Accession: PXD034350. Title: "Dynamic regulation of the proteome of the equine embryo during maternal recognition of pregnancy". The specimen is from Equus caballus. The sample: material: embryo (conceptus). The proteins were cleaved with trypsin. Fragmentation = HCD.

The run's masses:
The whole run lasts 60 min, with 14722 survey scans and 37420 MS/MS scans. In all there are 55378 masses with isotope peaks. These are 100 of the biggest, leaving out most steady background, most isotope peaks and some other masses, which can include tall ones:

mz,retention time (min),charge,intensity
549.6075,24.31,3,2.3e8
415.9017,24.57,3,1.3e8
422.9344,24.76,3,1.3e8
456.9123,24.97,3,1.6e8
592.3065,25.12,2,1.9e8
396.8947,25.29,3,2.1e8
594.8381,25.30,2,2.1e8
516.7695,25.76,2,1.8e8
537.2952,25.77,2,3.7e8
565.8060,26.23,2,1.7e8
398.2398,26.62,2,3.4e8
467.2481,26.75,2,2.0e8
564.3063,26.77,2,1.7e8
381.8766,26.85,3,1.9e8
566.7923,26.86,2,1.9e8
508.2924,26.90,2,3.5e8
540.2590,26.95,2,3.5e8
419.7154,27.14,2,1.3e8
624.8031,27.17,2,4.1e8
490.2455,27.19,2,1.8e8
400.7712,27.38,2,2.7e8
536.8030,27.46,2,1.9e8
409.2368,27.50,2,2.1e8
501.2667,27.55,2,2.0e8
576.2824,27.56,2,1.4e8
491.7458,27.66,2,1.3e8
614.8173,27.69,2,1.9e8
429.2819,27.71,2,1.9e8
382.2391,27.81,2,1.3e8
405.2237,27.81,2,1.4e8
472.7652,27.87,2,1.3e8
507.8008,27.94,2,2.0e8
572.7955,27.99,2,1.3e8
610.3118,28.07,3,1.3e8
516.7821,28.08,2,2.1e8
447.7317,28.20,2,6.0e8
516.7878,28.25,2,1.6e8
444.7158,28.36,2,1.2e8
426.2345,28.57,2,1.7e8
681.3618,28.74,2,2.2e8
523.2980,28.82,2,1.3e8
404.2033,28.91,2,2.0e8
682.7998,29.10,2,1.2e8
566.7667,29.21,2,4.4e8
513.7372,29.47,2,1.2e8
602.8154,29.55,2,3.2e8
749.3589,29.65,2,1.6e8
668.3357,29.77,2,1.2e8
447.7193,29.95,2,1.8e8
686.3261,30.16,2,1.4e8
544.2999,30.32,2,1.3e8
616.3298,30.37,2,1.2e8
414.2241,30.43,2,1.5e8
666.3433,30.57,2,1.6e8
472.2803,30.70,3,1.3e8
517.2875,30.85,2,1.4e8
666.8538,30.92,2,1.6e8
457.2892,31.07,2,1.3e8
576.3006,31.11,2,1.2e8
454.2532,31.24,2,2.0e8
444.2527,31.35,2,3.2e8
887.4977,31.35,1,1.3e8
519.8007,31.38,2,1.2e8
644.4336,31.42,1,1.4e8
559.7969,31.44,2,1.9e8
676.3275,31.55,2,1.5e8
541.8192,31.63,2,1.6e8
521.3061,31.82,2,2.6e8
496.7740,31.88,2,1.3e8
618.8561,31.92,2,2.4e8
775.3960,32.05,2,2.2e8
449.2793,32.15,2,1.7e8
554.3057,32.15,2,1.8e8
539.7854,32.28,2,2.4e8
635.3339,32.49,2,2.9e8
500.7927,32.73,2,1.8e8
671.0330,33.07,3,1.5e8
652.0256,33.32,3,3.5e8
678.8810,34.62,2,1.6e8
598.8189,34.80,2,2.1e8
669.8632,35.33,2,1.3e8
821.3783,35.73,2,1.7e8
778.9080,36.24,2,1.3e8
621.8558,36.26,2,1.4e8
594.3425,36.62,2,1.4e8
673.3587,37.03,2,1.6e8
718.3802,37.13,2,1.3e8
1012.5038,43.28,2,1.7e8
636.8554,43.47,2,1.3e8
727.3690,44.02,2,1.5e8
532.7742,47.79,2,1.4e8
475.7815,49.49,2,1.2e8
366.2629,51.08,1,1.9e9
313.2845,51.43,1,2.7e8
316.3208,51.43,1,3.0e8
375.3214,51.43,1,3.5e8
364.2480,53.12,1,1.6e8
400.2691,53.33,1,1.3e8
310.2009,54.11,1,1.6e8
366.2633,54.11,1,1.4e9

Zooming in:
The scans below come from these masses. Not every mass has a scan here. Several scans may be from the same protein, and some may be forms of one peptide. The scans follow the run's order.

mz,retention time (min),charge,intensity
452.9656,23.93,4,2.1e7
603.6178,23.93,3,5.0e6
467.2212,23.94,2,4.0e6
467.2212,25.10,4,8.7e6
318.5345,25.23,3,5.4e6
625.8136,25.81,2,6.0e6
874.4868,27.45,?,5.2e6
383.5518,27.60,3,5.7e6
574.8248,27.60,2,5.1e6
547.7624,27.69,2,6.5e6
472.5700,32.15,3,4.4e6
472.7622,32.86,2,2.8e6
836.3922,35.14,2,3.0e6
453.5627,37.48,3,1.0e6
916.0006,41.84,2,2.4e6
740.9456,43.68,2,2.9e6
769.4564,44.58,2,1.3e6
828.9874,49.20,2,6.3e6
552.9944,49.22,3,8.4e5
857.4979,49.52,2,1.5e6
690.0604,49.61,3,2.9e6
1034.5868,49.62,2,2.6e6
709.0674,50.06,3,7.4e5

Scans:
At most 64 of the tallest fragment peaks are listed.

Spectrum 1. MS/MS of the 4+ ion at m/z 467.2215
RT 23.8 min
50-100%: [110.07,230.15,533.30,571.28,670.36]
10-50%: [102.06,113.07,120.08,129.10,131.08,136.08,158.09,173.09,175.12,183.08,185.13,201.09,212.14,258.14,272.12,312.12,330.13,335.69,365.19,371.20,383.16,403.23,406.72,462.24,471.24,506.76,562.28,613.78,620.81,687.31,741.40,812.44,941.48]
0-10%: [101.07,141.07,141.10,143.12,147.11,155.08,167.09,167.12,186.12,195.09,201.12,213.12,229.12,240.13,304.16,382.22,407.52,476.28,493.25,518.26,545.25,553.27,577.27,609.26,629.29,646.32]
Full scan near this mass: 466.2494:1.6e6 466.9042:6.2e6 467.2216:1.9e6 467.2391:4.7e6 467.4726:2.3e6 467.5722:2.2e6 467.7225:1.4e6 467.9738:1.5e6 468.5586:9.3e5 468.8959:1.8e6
Match: HGGLQFHRD(cam)DQDVER (tentative); else HGGLQFHRDD(cam)QDVER (doubtful); else HGGLQFH(cam)RDDQDVER (doubtful)
Source protein: Prostaglandin E synthase (PTGES, Q8HZJ2), if the peptide is right
Identified fragments under the best match: 101.07 is Q immonium; 102.06 is E immonium; 110.07 is H immonium; 120.08 is F immonium; 158.09 is y1-NH3+; 167.09 is a2+; 175.12 is y1+; 195.09 is b2+; 304.16 is y2+; 365.19 is b4+; 403.23 is y3+; 407.52 is b10+++; 493.25 is b5+; 518.26 is y4+; 545.25 is y8++; 553.27 is b9++; 613.78 is y9++; 629.29 is y5-NH3+; 646.32 is y5+; 687.31 is y10++

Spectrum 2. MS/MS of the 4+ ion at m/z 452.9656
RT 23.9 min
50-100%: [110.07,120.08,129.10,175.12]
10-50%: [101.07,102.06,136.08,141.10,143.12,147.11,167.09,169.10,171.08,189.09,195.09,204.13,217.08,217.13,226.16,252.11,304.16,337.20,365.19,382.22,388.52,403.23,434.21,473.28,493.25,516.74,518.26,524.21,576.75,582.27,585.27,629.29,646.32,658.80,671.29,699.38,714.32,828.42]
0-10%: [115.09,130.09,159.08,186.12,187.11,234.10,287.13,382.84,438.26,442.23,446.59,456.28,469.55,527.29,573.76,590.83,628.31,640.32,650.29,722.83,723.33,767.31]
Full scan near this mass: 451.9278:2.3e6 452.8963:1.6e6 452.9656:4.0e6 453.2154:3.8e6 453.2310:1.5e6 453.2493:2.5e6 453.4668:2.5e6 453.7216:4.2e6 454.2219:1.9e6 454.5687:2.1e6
Match: HGGLQFHRDDQDVER (confident)
Source protein: Prostaglandin E synthase (PTGES, Q8HZJ2)
Identified fragments: 101.07 is Q immonium; 102.06 is E immonium; 110.07 is H immonium; 120.08 is F immonium; 167.09 is a2+; 175.12 is y1+; 195.09 is b2+; 234.10 is b3-H2O+; 252.11 is b3+; 287.13 is y2-NH3+; 304.16 is y2+; 337.20 is a4+; 365.19 is b4+; 388.52 is b10+++; 403.23 is y3+; 469.55 is b12+++; 493.25 is b5+; 516.74 is y8++; 518.26 is y4+; 573.76 is b10-NH3++; 576.75 is y9-NH3++; 582.27 is b10++; 585.27 is y9++; 628.31 is y5-H2O+; 629.29 is y5-NH3+; 640.32 is b6+; 646.32 is y5+; 650.29 is y10-NH3++; 658.80 is y10++; 714.32 is y11-NH3++; 722.83 is y11++; 723.33 is y11++ 13C

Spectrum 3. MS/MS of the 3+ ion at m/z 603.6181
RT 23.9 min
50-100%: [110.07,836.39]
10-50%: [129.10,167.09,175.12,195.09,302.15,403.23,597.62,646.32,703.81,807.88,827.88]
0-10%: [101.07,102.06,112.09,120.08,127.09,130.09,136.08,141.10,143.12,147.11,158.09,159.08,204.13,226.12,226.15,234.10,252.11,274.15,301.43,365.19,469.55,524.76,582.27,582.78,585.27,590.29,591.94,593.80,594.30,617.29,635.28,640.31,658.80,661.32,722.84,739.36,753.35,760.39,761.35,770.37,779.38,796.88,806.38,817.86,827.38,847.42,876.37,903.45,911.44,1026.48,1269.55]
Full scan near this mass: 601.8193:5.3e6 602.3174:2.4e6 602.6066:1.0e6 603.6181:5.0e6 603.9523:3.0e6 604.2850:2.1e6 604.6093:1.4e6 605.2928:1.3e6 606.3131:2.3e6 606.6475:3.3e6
Same neutral mass as scan 2, in a different charge state and at about the same time. The peaks in common include scan 2's b6+, b10++, y1+, y3+, y5+, y9++, y10++ and y11++.
Match: HGGLQFHRDDQDVER (confident)
Source protein: Prostaglandin E synthase (PTGES, Q8HZJ2)
Identified fragments: 101.07 is Q immonium; 102.06 is E immonium; 110.07 is H immonium; 112.09 is R-NH3 immonium; 120.08 is F immonium; 158.09 is y1-NH3+; 167.09 is a2+; 175.12 is y1+; 195.09 is b2+; 234.10 is b3-H2O+; 252.11 is b3+; 365.19 is b4+; 403.23 is y3+; 524.76 is b9++; 582.27 is b10++; 585.27 is y9++; 597.62 is p-H2O+++; 640.31 is b6+; 646.32 is y5+; 658.80 is y10++; 703.81 is b12++; 722.84 is y11++; 753.35 is b13++; 761.35 is y6+; 770.37 is y12-H2O++; 779.38 is y12++; 807.88 is y13++; 817.86 is b14++; 827.38 is y14-H2O++; 827.88 is y14-NH3++; 836.39 is y14++; 876.37 is y7+

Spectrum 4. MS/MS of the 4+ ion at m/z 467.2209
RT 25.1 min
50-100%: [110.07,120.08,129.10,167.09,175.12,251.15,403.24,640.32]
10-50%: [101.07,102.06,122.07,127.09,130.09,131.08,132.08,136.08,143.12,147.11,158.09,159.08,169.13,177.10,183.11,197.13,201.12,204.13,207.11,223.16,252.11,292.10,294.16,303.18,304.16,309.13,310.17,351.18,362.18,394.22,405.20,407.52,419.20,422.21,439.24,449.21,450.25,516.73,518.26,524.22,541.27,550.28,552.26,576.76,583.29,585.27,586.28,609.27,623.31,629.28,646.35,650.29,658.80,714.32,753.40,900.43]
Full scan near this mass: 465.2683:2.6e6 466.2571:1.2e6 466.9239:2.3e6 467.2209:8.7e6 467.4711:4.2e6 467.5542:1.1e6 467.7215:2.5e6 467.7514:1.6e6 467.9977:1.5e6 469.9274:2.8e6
Match: (cam)-HGGLQFHRDDQDVER (doubtful); else H(cam)GGLQFHRDDQDVER (doubtful)
Source protein: Prostaglandin E synthase (PTGES, Q8HZJ2), if the peptide is right
Identified fragments under the best match: 101.07 is Q immonium; 102.06 is E immonium; 110.07 is H immonium; 120.08 is F immonium; 158.09 is y1-NH3+; 167.09 is a1+; 175.12 is y1+; 252.11 is b2+; 304.16 is y2+; 309.13 is b3+; 394.22 is a4+; 403.24 is y3+; 407.52 is b10+++; 422.21 is b4+; 516.73 is y8++; 518.26 is y4+; 550.28 is b5+; 576.76 is y9-NH3++; 585.27 is y9++; 629.28 is y5-NH3+; 650.29 is y10-NH3++; 658.80 is y10++; 714.32 is y11-NH3++

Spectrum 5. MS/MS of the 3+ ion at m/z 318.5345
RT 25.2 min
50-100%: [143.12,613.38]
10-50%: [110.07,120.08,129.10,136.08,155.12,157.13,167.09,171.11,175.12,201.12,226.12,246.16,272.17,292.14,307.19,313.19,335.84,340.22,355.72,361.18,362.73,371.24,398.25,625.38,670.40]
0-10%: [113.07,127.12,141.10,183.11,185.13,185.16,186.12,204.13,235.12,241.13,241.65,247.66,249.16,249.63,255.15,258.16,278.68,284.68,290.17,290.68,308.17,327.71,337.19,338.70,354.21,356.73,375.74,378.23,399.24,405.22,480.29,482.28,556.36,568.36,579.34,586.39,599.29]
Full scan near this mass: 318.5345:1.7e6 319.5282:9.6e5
Match: LSKAGRPPK (tentative)
Source protein: MAX gene-associated protein (MGA, A0A3Q2KQE6), if the peptide is right
Identified fragments: 129.10 is y1-H2O+; 171.11 is y3++; 183.11 is b2-H2O+; 201.12 is b2+; 307.19 is b6++; 313.19 is y6++; 355.72 is b7++; 480.29 is y4-NH3+; 613.38 is b6+; 625.38 is y6+

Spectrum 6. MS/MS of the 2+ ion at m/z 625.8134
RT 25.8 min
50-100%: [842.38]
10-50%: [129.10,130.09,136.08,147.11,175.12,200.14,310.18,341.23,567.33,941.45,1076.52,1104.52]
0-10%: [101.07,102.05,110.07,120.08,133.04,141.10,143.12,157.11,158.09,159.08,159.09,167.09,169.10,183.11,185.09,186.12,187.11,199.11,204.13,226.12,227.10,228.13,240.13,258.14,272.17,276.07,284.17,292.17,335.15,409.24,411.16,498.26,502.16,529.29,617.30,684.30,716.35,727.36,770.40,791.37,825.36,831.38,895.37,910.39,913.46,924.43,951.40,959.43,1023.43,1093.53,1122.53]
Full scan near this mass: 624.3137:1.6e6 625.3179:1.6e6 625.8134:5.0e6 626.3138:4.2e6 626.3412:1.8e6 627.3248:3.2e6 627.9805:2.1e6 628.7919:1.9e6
Match: RIAPEC(cam)DVYK (confident)
Source protein: Kazal-like domain-containing protein (LOC100630807, A0A9L0R0U7)
Identified fragments: 102.05 is E immonium; 129.10 is y1-H2O+; 130.09 is y1-NH3+; 133.04 is C(cam) immonium; 136.08 is Y immonium; 141.10 is int AP-CO; 147.11 is y1+; 169.10 is int AP; 199.11 is int PE-CO; 227.10 is int PE; 276.07 is int C(cam)D; 284.17 is b5++; 292.17 is y2-H2O+; 310.18 is y2+; 341.23 is b3+; 409.24 is y3+; 502.16 is int PEC(cam)D; 567.33 is b5+; 617.30 is p-NH3++; 684.30 is y5+; 727.36 is b6+; 825.36 is b7-NH3+; 842.38 is b7+; 910.39 is y7+; 913.46 is a8+; 924.43 is b8-NH3+; 941.45 is b8+; 1076.52 is a9+; 1104.52 is b9+

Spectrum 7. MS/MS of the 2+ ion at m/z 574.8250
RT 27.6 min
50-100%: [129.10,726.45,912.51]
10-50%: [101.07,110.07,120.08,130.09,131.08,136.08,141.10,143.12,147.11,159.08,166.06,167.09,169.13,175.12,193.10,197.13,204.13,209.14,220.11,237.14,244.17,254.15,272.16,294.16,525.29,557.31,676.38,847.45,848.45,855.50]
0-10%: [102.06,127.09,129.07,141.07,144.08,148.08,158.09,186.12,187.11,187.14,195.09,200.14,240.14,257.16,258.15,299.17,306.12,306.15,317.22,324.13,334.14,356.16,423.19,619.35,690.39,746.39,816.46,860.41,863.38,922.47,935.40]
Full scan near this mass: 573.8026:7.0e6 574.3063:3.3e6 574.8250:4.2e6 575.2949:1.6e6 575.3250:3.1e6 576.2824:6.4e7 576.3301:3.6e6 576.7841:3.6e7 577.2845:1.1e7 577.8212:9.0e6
Match: VHGEPLLVER (confident)
Source protein: Tumor-associated calcium signal transducer 2 (TACSTD2, A0A9L0RQH5)
Identified fragments: 102.06 is E immonium; 110.07 is H immonium; 158.09 is y1-NH3+; 175.12 is y1+; 209.14 is a2+; 237.14 is b2+; 294.16 is b3+; 306.12 is int HGE-H2O; 324.13 is int HGE; 423.19 is b4+; 525.29 is y9++; 726.45 is y6+; 855.50 is y7+; 912.51 is y8+

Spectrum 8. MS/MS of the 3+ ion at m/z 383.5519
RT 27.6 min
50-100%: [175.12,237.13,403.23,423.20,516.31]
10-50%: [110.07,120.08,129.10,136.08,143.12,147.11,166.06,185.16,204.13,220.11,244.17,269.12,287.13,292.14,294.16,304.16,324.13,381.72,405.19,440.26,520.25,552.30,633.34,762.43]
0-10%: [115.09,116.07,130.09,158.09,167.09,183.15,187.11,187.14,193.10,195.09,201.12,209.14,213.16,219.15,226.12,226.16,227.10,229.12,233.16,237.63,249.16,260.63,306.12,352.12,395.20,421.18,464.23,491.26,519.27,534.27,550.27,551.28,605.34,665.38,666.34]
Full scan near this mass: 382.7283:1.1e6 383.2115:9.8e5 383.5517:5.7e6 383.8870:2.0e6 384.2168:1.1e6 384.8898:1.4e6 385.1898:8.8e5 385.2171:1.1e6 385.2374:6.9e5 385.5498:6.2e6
The same neutral mass as scan 7, in a different charge state and at about the same time. Shared peaks include scan 7's b2+, b3+, b4+ and y1+.
Match: VHGEPLLVER (confident)
Source protein: Tumor-associated calcium signal transducer 2 (TACSTD2, A0A9L0RQH5)
Identified fragments: 110.07 is H immonium; 158.09 is y1-NH3+; 167.09 is int HG-CO; 175.12 is y1+; 185.16 is int LV-CO; 195.09 is int HG; 201.12 is int VE-CO; 209.14 is a2+; 213.16 is int LV; 227.10 is int EP; 229.12 is int VE; 237.13 is b2+; 260.63 is b5++; 287.13 is y2-NH3+; 294.16 is b3+; 304.16 is y2+; 306.12 is int HGE-H2O; 324.13 is int HGE; 395.20 is a4+; 403.23 is y3+; 405.19 is b4-H2O+; 421.18 is int HGEP; 423.20 is b4+; 516.31 is y4+; 520.25 is b5+; 605.34 is a6+; 633.34 is b6+

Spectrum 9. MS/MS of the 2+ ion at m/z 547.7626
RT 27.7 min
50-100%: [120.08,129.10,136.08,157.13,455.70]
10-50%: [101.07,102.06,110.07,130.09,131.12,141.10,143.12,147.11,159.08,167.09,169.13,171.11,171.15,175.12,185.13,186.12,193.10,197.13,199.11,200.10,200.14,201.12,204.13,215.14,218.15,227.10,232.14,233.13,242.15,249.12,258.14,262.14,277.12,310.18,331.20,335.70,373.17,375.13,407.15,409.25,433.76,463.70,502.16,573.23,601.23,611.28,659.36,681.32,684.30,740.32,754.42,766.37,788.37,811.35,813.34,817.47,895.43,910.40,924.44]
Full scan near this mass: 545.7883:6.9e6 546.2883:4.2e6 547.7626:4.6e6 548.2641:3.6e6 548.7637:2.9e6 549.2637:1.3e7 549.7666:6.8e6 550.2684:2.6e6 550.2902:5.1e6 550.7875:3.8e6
Compared with scan 6, the neutral mass is about 156.10 Da lighter. Recurring here: that scan's y1+, y2+, y3+, y5+ and y7+. Moved by the same mass: scan 6's b3+ to 185.13 (b2+ here).
Match: IAPEC(cam)DVYK (confident)
Source protein: Kazal-like domain-containing protein (LOC100630807, A0A9L0R0U7)
Identified fragments: 102.06 is E immonium; 129.10 is y1-H2O+; 130.09 is y1-NH3+; 136.08 is Y immonium; 147.11 is y1+; 157.13 is a2+; 185.13 is b2+; 310.18 is y2+; 375.13 is int C(cam)DV; 409.25 is y3+; 455.70 is y7++; 502.16 is int PEC(cam)D; 601.23 is int PEC(cam)DV; 684.30 is y5+; 813.34 is y6+; 910.40 is y7+

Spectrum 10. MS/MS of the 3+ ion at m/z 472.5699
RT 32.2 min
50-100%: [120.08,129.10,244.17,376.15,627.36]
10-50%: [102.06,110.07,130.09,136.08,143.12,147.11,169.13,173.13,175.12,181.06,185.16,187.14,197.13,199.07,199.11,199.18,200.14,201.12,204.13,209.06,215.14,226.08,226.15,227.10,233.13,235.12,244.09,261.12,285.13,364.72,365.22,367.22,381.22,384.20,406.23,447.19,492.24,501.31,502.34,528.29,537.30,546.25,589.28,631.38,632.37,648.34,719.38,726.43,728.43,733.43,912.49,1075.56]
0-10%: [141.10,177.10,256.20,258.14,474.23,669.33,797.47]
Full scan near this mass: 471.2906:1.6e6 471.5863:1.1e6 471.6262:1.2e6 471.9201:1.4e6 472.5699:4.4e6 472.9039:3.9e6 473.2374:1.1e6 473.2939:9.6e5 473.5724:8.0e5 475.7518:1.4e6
Match: ENPYDAVVFHPK (confident)
Source protein: hydroxymethylbilane synthase (HMBS, A0A3Q2H2I1)
Identified fragments: 102.06 is a1+; 110.07 is H immonium; 120.08 is F immonium; 129.10 is y1-H2O+; 130.09 is y1-NH3+; 136.08 is Y immonium; 147.11 is y1+; 226.08 is b2-H2O+; 226.15 is y2-H2O+; 244.09 is b2+; 244.17 is y2+; 376.15 is int PYD; 381.22 is y3+; 384.20 is int VFH; 447.19 is int PYDA; 528.29 is y4+; 546.25 is int PYDAV; 627.36 is y5+; 726.43 is y6+; 797.47 is y7+; 912.49 is y8+; 1075.56 is y9+

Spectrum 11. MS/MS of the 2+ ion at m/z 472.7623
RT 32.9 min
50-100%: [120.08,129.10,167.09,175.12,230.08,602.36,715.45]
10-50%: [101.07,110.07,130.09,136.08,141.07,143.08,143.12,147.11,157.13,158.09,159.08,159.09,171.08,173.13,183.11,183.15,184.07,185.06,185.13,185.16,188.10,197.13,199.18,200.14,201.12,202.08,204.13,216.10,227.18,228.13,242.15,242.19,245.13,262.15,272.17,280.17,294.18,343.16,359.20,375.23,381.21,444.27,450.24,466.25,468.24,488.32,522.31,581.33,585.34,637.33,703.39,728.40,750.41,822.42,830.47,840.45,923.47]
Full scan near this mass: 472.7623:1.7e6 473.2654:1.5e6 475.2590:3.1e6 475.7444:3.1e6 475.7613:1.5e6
Match: NDLNLLSR (confident)
Source protein: Quinone oxidoreductase (CRYZ, F6WB51)
Identified fragments: 158.09 is y1-NH3+; 175.12 is y1+; 202.08 is a2+; 230.08 is b2+; 245.13 is y2-NH3+; 262.15 is y2+; 343.16 is b3+; 375.23 is y3+; 488.32 is y4+; 585.34 is y5-NH3+; 602.36 is y5+; 715.45 is y6+; 830.47 is y7+

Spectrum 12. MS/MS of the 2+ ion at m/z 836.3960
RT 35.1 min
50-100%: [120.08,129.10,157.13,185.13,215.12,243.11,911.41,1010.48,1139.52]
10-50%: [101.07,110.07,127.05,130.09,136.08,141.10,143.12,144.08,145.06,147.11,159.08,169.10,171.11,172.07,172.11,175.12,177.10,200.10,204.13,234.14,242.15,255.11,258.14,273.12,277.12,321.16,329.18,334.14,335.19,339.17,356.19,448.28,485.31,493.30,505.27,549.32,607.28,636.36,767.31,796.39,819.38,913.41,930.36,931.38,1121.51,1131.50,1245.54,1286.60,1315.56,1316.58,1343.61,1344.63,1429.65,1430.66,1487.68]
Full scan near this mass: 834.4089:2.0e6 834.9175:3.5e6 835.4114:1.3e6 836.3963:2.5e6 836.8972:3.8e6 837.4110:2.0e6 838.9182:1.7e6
Match: ALGSGFEVDC(cam)STLTSK (confident)
Source protein: Tumor-associated calcium signal transducer 2 (TACSTD2, A0A9L0RQH5)
Identified fragments: 120.08 is F immonium; 127.05 is int GS-H2O; 129.10 is y1-H2O+; 130.09 is y1-NH3+; 143.12 is int LG-CO; 145.06 is int GS; 147.11 is y1+; 157.13 is a2+; 171.11 is int LG; 185.13 is b2+; 234.14 is y2+; 242.15 is b3+; 258.14 is int LGS; 277.12 is int FE; 329.18 is b4+; 334.14 is int GFE; 335.19 is y3+; 448.28 is y4+; 549.32 is y5+; 636.36 is y6+; 796.39 is y7+; 911.41 is y8+; 1010.48 is y9+; 1121.51 is y10-H2O+; 1139.52 is y10+; 1286.60 is y11+; 1343.61 is y12+; 1430.66 is y13+; 1487.68 is y14+

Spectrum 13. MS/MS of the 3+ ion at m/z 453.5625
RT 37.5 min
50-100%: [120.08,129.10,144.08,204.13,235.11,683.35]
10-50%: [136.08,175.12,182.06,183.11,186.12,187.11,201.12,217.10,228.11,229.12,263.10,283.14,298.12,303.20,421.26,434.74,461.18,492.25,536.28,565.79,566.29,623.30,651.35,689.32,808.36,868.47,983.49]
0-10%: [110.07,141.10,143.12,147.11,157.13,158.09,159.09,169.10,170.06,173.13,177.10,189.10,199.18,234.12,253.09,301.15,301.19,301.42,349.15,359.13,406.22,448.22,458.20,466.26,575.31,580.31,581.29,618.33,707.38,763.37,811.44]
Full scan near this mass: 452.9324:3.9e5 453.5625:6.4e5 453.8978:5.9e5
Match: IDFDGKFDFVR (confident)
Source protein: Kazal-like domain-containing protein (LOC100630807, A0A9L0R0U7)
Identified fragments: 120.08 is F immonium; 158.09 is y1-NH3+; 175.12 is y1+; 201.12 is a2+; 229.12 is b2+; 301.15 is int DGK; 406.22 is y6++; 421.26 is y3+; 434.74 is y7++; 492.25 is y8++; 536.28 is y4+; 565.79 is y9++; 566.29 is y9++ 13C; 623.30 is y10++; 683.35 is y5+; 811.44 is y6+; 868.47 is y7+; 983.49 is y8+

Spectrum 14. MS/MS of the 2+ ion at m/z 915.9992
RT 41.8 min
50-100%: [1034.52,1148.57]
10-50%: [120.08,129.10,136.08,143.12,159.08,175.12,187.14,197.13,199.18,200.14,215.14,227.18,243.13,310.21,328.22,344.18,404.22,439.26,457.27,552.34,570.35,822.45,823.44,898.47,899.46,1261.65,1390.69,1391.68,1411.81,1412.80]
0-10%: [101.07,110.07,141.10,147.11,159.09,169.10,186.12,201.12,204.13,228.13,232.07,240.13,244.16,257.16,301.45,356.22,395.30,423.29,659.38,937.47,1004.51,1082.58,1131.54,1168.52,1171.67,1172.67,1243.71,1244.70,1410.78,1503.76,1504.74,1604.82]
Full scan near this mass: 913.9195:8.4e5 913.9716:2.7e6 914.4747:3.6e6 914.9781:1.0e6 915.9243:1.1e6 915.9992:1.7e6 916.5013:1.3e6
Match: LLTIEINPDYAAITQR (confident)
Source protein: Catechol O-methyltransferase (COMT, Q5H879)
Identified fragments: 101.07 is Q immonium; 136.08 is Y immonium; 175.12 is y1+; 187.14 is int LT-CO; 197.13 is int LT-H2O; 199.18 is a2+; 200.14 is int IN-CO; 215.14 is int LT; 227.18 is b2+; 228.13 is int IN; 243.13 is int IE; 310.21 is b3-H2O+; 328.22 is b3+; 344.18 is int TIE; 356.22 is int IEI; 404.22 is y3+; 423.29 is b4-H2O+; 457.27 is int LTIE; 552.34 is b5-H2O+; 570.35 is b5+; 659.38 is y6+; 822.45 is y7+; 937.47 is y8+; 1034.52 is y9+; 1131.54 is y10-NH3+; 1148.57 is y10+; 1261.65 is y11+; 1390.69 is y12+; 1503.76 is y13+; 1604.82 is y14+

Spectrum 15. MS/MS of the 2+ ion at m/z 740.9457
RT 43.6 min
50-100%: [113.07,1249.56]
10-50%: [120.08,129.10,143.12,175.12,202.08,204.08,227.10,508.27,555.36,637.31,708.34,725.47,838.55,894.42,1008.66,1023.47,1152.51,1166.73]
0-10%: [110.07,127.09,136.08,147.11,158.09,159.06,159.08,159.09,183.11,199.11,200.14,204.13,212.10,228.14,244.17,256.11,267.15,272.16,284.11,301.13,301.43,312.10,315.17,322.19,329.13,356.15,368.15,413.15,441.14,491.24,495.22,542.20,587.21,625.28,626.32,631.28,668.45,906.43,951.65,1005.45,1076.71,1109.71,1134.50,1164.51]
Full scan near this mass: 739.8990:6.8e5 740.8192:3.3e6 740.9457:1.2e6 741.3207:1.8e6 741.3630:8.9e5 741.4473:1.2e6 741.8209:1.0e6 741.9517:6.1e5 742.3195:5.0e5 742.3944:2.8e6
Match: SNIGTGILGLPLAVR (confident)
Source protein: Solute carrier family 36 member 2 (SLC36A2, F6RY40)
Identified fragments: 158.09 is y1-NH3+; 175.12 is y1+; 202.08 is b2+; 272.16 is int IGT; 315.17 is b3+; 555.36 is y5+; 626.32 is b7-NH3+; 668.45 is y6+; 725.47 is y7+; 838.55 is y8+; 1008.66 is y10+; 1109.71 is y11+; 1166.73 is y12+

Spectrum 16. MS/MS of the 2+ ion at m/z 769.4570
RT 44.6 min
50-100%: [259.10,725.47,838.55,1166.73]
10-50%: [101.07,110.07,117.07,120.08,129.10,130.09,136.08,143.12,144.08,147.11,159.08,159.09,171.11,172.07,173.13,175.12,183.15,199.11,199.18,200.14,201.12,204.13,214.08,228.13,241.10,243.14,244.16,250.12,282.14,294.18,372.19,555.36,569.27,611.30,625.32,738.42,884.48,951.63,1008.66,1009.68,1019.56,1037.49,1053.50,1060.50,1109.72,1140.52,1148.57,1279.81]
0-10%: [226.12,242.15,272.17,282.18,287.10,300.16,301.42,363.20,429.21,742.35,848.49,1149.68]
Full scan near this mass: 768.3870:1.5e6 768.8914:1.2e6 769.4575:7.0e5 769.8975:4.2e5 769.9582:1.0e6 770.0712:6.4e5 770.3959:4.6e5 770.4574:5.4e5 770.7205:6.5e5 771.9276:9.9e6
Against scan 15, this peptide measures about 57.02 Da heavier. Recurring here: scan 15's y1+, y5+, y7+, y8+, y10+ and y12+. Moved by the same mass: scan 15's b2+ to 259.10, b3+ to 372.19.
Match: (cam)-SNIGTGILGLPLAVR (leaning)
Source protein: Solute carrier family 36 member 2 (SLC36A2, F6RY40), if the peptide is right
Identified fragments: 117.07 is a1+; 143.12 is int IG-CO; 159.08 is int GT; 171.11 is int IG; 175.12 is y1+; 200.14 is int NI-CO; 228.13 is int NI; 241.10 is b2-H2O+; 259.10 is b2+; 282.18 is int PLA; 372.19 is b3+; 429.21 is b4+; 555.36 is y5+; 569.27 is b6-H2O+; 725.47 is y7+; 838.55 is y8+; 951.63 is y9+; 1008.66 is y10+; 1166.73 is y12+; 1279.81 is y13+

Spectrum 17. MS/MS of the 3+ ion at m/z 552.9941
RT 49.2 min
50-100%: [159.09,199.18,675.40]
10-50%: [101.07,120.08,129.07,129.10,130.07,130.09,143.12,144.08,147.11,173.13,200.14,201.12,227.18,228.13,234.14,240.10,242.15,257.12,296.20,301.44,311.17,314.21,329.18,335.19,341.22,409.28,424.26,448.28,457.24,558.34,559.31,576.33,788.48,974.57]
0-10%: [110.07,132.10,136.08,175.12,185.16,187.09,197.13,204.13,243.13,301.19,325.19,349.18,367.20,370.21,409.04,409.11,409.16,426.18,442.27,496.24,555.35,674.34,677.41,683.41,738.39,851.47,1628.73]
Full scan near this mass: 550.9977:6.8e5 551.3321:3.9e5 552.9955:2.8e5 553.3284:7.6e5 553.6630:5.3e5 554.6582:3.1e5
Match: LISIQQWLVQLTSK (confident)
Source protein: ATP synthase F(0) complex subunit a (MT-ATP6, P48662)
Identified fragments: 101.07 is Q immonium; 129.10 is y1-H2O+; 130.09 is y1-NH3+; 147.11 is y1+; 159.09 is y3-H2O++; 173.13 is int IS-CO; 199.18 is a2+; 200.14 is int VQ-CO; 201.12 is int IS; 227.18 is b2+; 228.13 is int VQ; 234.14 is y2+; 242.15 is int IQ; 257.12 is int QQ; 296.20 is b3-H2O+; 311.17 is int SIQ-H2O; 314.21 is b3+; 329.18 is int SIQ; 335.19 is y3+; 341.22 is int LVQ; 370.21 is int IQQ; 409.28 is b4-H2O+; 442.27 is int ISIQ; 448.28 is y4+; 457.24 is int SIQQ; 555.35 is b5+; 559.31 is y5-NH3+; 576.33 is y5+; 675.40 is y6+; 683.41 is b6+; 788.48 is y7+; 851.47 is b7-H2O+; 974.57 is y8+

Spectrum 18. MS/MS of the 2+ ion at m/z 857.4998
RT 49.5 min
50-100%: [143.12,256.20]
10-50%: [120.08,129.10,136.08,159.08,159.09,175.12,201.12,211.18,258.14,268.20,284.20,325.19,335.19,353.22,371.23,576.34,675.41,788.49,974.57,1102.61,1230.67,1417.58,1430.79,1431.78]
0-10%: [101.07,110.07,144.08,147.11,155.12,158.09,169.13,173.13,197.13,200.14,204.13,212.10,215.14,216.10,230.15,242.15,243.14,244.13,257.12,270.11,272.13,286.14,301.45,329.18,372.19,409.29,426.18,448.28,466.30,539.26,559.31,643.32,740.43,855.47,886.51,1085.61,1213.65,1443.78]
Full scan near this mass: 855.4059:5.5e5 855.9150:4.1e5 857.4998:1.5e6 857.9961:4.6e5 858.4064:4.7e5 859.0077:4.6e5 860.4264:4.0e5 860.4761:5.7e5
Relative to scan 17, this peptide measures about 57.02 Da heavier. Shared peaks include scan 17's y1+, y3+, y4+, y5+, y6+, y7+ and y8+. Shifted by that mass: that scan's b2+ to 284.20, b3+ to 371.23, b6+ to 740.43.
Match: (cam)-LISIQQWLVQLTSK (leaning)
Source protein: ATP synthase F(0) complex subunit a (MT-ATP6, P48662), if the peptide is right
Identified fragments: 101.07 is Q immonium; 129.10 is y1-H2O+; 143.12 is a1+; 147.11 is y1+; 159.09 is W immonium; 173.13 is int IS-CO; 197.13 is int LT-H2O; 201.12 is int IS; 215.14 is int LT; 242.15 is int IQ; 256.20 is a2+; 257.12 is int QQ; 284.20 is b2+; 329.18 is int SIQ; 335.19 is y3+; 353.22 is b3-H2O+; 371.23 is b3+; 448.28 is y4+; 466.30 is b4-H2O+; 559.31 is y5-NH3+; 576.34 is y5+; 675.41 is y6+; 740.43 is b6+; 788.49 is y7+; 974.57 is y8+; 1213.65 is y10-NH3+; 1430.79 is y12+

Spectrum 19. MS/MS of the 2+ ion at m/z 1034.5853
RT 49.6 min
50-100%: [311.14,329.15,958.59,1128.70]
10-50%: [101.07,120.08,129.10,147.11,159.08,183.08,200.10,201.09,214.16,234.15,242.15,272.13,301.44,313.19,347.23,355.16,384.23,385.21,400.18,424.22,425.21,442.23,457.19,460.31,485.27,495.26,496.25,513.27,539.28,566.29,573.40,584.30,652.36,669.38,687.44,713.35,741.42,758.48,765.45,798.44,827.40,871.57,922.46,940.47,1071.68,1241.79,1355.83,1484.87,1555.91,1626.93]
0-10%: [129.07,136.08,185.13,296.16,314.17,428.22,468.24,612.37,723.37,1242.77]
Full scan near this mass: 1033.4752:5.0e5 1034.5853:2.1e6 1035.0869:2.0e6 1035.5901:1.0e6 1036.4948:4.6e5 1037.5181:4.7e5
Match: EAQLAAENLGISLANLLLSK (confident)
Source protein: hydroxymethylbilane synthase (HMBS, A0A3Q2H2I1)
Identified fragments: 101.07 is Q immonium; 129.10 is y1-H2O+; 147.11 is y1+; 183.08 is b2-H2O+; 185.13 is int LA; 200.10 is int AQ; 201.09 is b2+; 214.16 is int QL-CO; 234.15 is y2+; 242.15 is int QL; 272.13 is int AAE; 311.14 is b3-H2O+; 313.19 is int AQL; 329.15 is b3+; 347.23 is y3+; 384.23 is int AQLA; 385.21 is int LAAE; 424.22 is b4-H2O+; 428.22 is int AENL; 442.23 is b4+; 460.31 is y4+; 485.27 is a5+; 495.26 is b5-H2O+; 513.27 is b5+; 566.29 is b6-H2O+; 573.40 is y5+; 584.30 is b6+; 687.44 is y6+; 713.35 is b7+; 758.48 is y7+; 827.40 is b8+; 922.46 is b9-H2O+; 940.47 is b9+; 958.59 is y9+; 1071.68 is y10+; 1128.70 is y11+; 1241.79 is y12+; 1355.83 is y13+; 1484.87 is y14+; 1555.91 is y15+; 1626.93 is y16+

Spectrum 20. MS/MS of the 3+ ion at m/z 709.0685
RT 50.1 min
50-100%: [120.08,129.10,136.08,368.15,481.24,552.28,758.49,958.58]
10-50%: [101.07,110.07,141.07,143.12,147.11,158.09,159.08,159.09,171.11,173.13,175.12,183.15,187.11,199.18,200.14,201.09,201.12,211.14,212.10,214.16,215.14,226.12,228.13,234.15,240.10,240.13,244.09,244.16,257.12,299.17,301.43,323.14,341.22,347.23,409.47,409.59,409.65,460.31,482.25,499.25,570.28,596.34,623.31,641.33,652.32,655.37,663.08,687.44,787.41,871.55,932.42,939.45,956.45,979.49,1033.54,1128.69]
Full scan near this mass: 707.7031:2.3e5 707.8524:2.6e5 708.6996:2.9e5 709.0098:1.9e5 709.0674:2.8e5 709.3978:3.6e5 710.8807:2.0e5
Relative to scan 19, this peptide measures about 57.03 Da heavier. Recurring here: that scan's y1+, y2+, y3+, y4+, y6+, y7+, y9+ and y11+. Shifted by that mass: that scan's b4+ to 499.25, b5+ to 570.28, b6+ to 641.33.
Match: E(cam)AQLAAENLGISLANLLLSK (tentative); else (cam)-EAQLAAENLGISLANLLLSK (doubtful)
Source protein: hydroxymethylbilane synthase (HMBS, A0A3Q2H2I1), if the peptide is right
Identified fragments under the best match: 101.07 is Q immonium; 129.10 is y1-H2O+; 143.12 is int LG-CO; 147.11 is y1+; 159.08 is a1+; 171.11 is int LG; 173.13 is int IS-CO; 200.14 is int NL-CO; 201.09 is int AE; 201.12 is int IS; 228.13 is int NL; 234.15 is y2+; 240.10 is b2-H2O+; 244.09 is int EN; 299.17 is int LAN; 347.23 is y3+; 368.15 is b3-H2O+; 460.31 is y4+; 481.24 is b4-H2O+; 499.25 is b4+; 552.28 is b5-H2O+; 570.28 is b5+; 623.31 is b6-H2O+; 641.33 is b6+; 687.44 is y6+; 758.49 is y7+; 871.55 is y8+; 958.58 is y9+; 979.49 is b9-H2O+; 1128.69 is y11+

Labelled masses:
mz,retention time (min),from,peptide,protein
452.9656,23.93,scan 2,HGGLQFHRDDQDVER,PTGES
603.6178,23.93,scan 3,HGGLQFHRDDQDVER,PTGES
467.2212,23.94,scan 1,HGGLQFHRD(cam)DQDVER (only a guess),"PTGES, if the peptide is right"
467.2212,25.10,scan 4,(cam)-HGGLQFHRDDQDVER (only a guess),"PTGES, if the peptide is right"
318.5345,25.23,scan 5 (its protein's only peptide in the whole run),LSKAGRPPK (only a guess),"MGA, if the peptide is right (rests on one peptide)"
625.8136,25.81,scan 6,RIAPEC(cam)DVYK,Kazal-like domain-containing protein (A0A9L0R0U7)
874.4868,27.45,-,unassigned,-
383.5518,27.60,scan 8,VHGEPLLVER,TACSTD2
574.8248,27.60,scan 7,VHGEPLLVER,TACSTD2
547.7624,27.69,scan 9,IAPEC(cam)DVYK,Kazal-like domain-containing protein (A0A9L0R0U7)
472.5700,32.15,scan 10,ENPYDAVVFHPK,HMBS
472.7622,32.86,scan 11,NDLNLLSR,CRYZ
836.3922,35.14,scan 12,ALGSGFEVDC(cam)STLTSK,TACSTD2
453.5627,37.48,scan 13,IDFDGKFDFVR,Kazal-like domain-containing protein (A0A9L0R0U7)
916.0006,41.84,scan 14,LLTIEINPDYAAITQR,COMT
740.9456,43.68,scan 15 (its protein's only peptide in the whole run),SNIGTGILGLPLAVR,SLC36A2 (rests on one peptide)
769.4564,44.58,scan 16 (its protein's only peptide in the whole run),(cam)-SNIGTGILGLPLAVR (uncertain),"SLC36A2, if the peptide is right (rests on one peptide)"
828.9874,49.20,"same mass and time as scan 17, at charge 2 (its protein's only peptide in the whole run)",LISIQQWLVQLTSK,MT-ATP6 (rests on one peptide)
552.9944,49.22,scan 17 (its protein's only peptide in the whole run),LISIQQWLVQLTSK,MT-ATP6 (rests on one peptide)
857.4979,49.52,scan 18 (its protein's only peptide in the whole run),(cam)-LISIQQWLVQLTSK (uncertain),"MT-ATP6, if the peptide is right (rests on one peptide)"
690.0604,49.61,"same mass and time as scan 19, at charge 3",EAQLAAENLGISLANLLLSK,HMBS
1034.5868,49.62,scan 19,EAQLAAENLGISLANLLLSK,HMBS
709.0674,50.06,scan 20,E(cam)AQLAAENLGISLANLLLSK (uncertain),"HMBS, if the peptide is right"

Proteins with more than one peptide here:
- Scans 6, 9 and 13: 3 peptides of Kazal-like domain-containing protein (LOC100630807, A0A9L0R0U7). These scans cover residues 100-109 and 141-151 of its 155 residues.
- Scans 7, 8 and 12: 2 peptides of Tumor-associated calcium signal transducer 2 (TACSTD2, A0A9L0RQH5). These scans cover residues 57-72 and 246-255 of its 359 residues.
- Scans 10 and 19: 2 peptides of hydroxymethylbilane synthase (HMBS, A0A3Q2H2I1). These scans cover residues 117-128 and 308-327 of its 343 residues. Scan 20 may belong here too.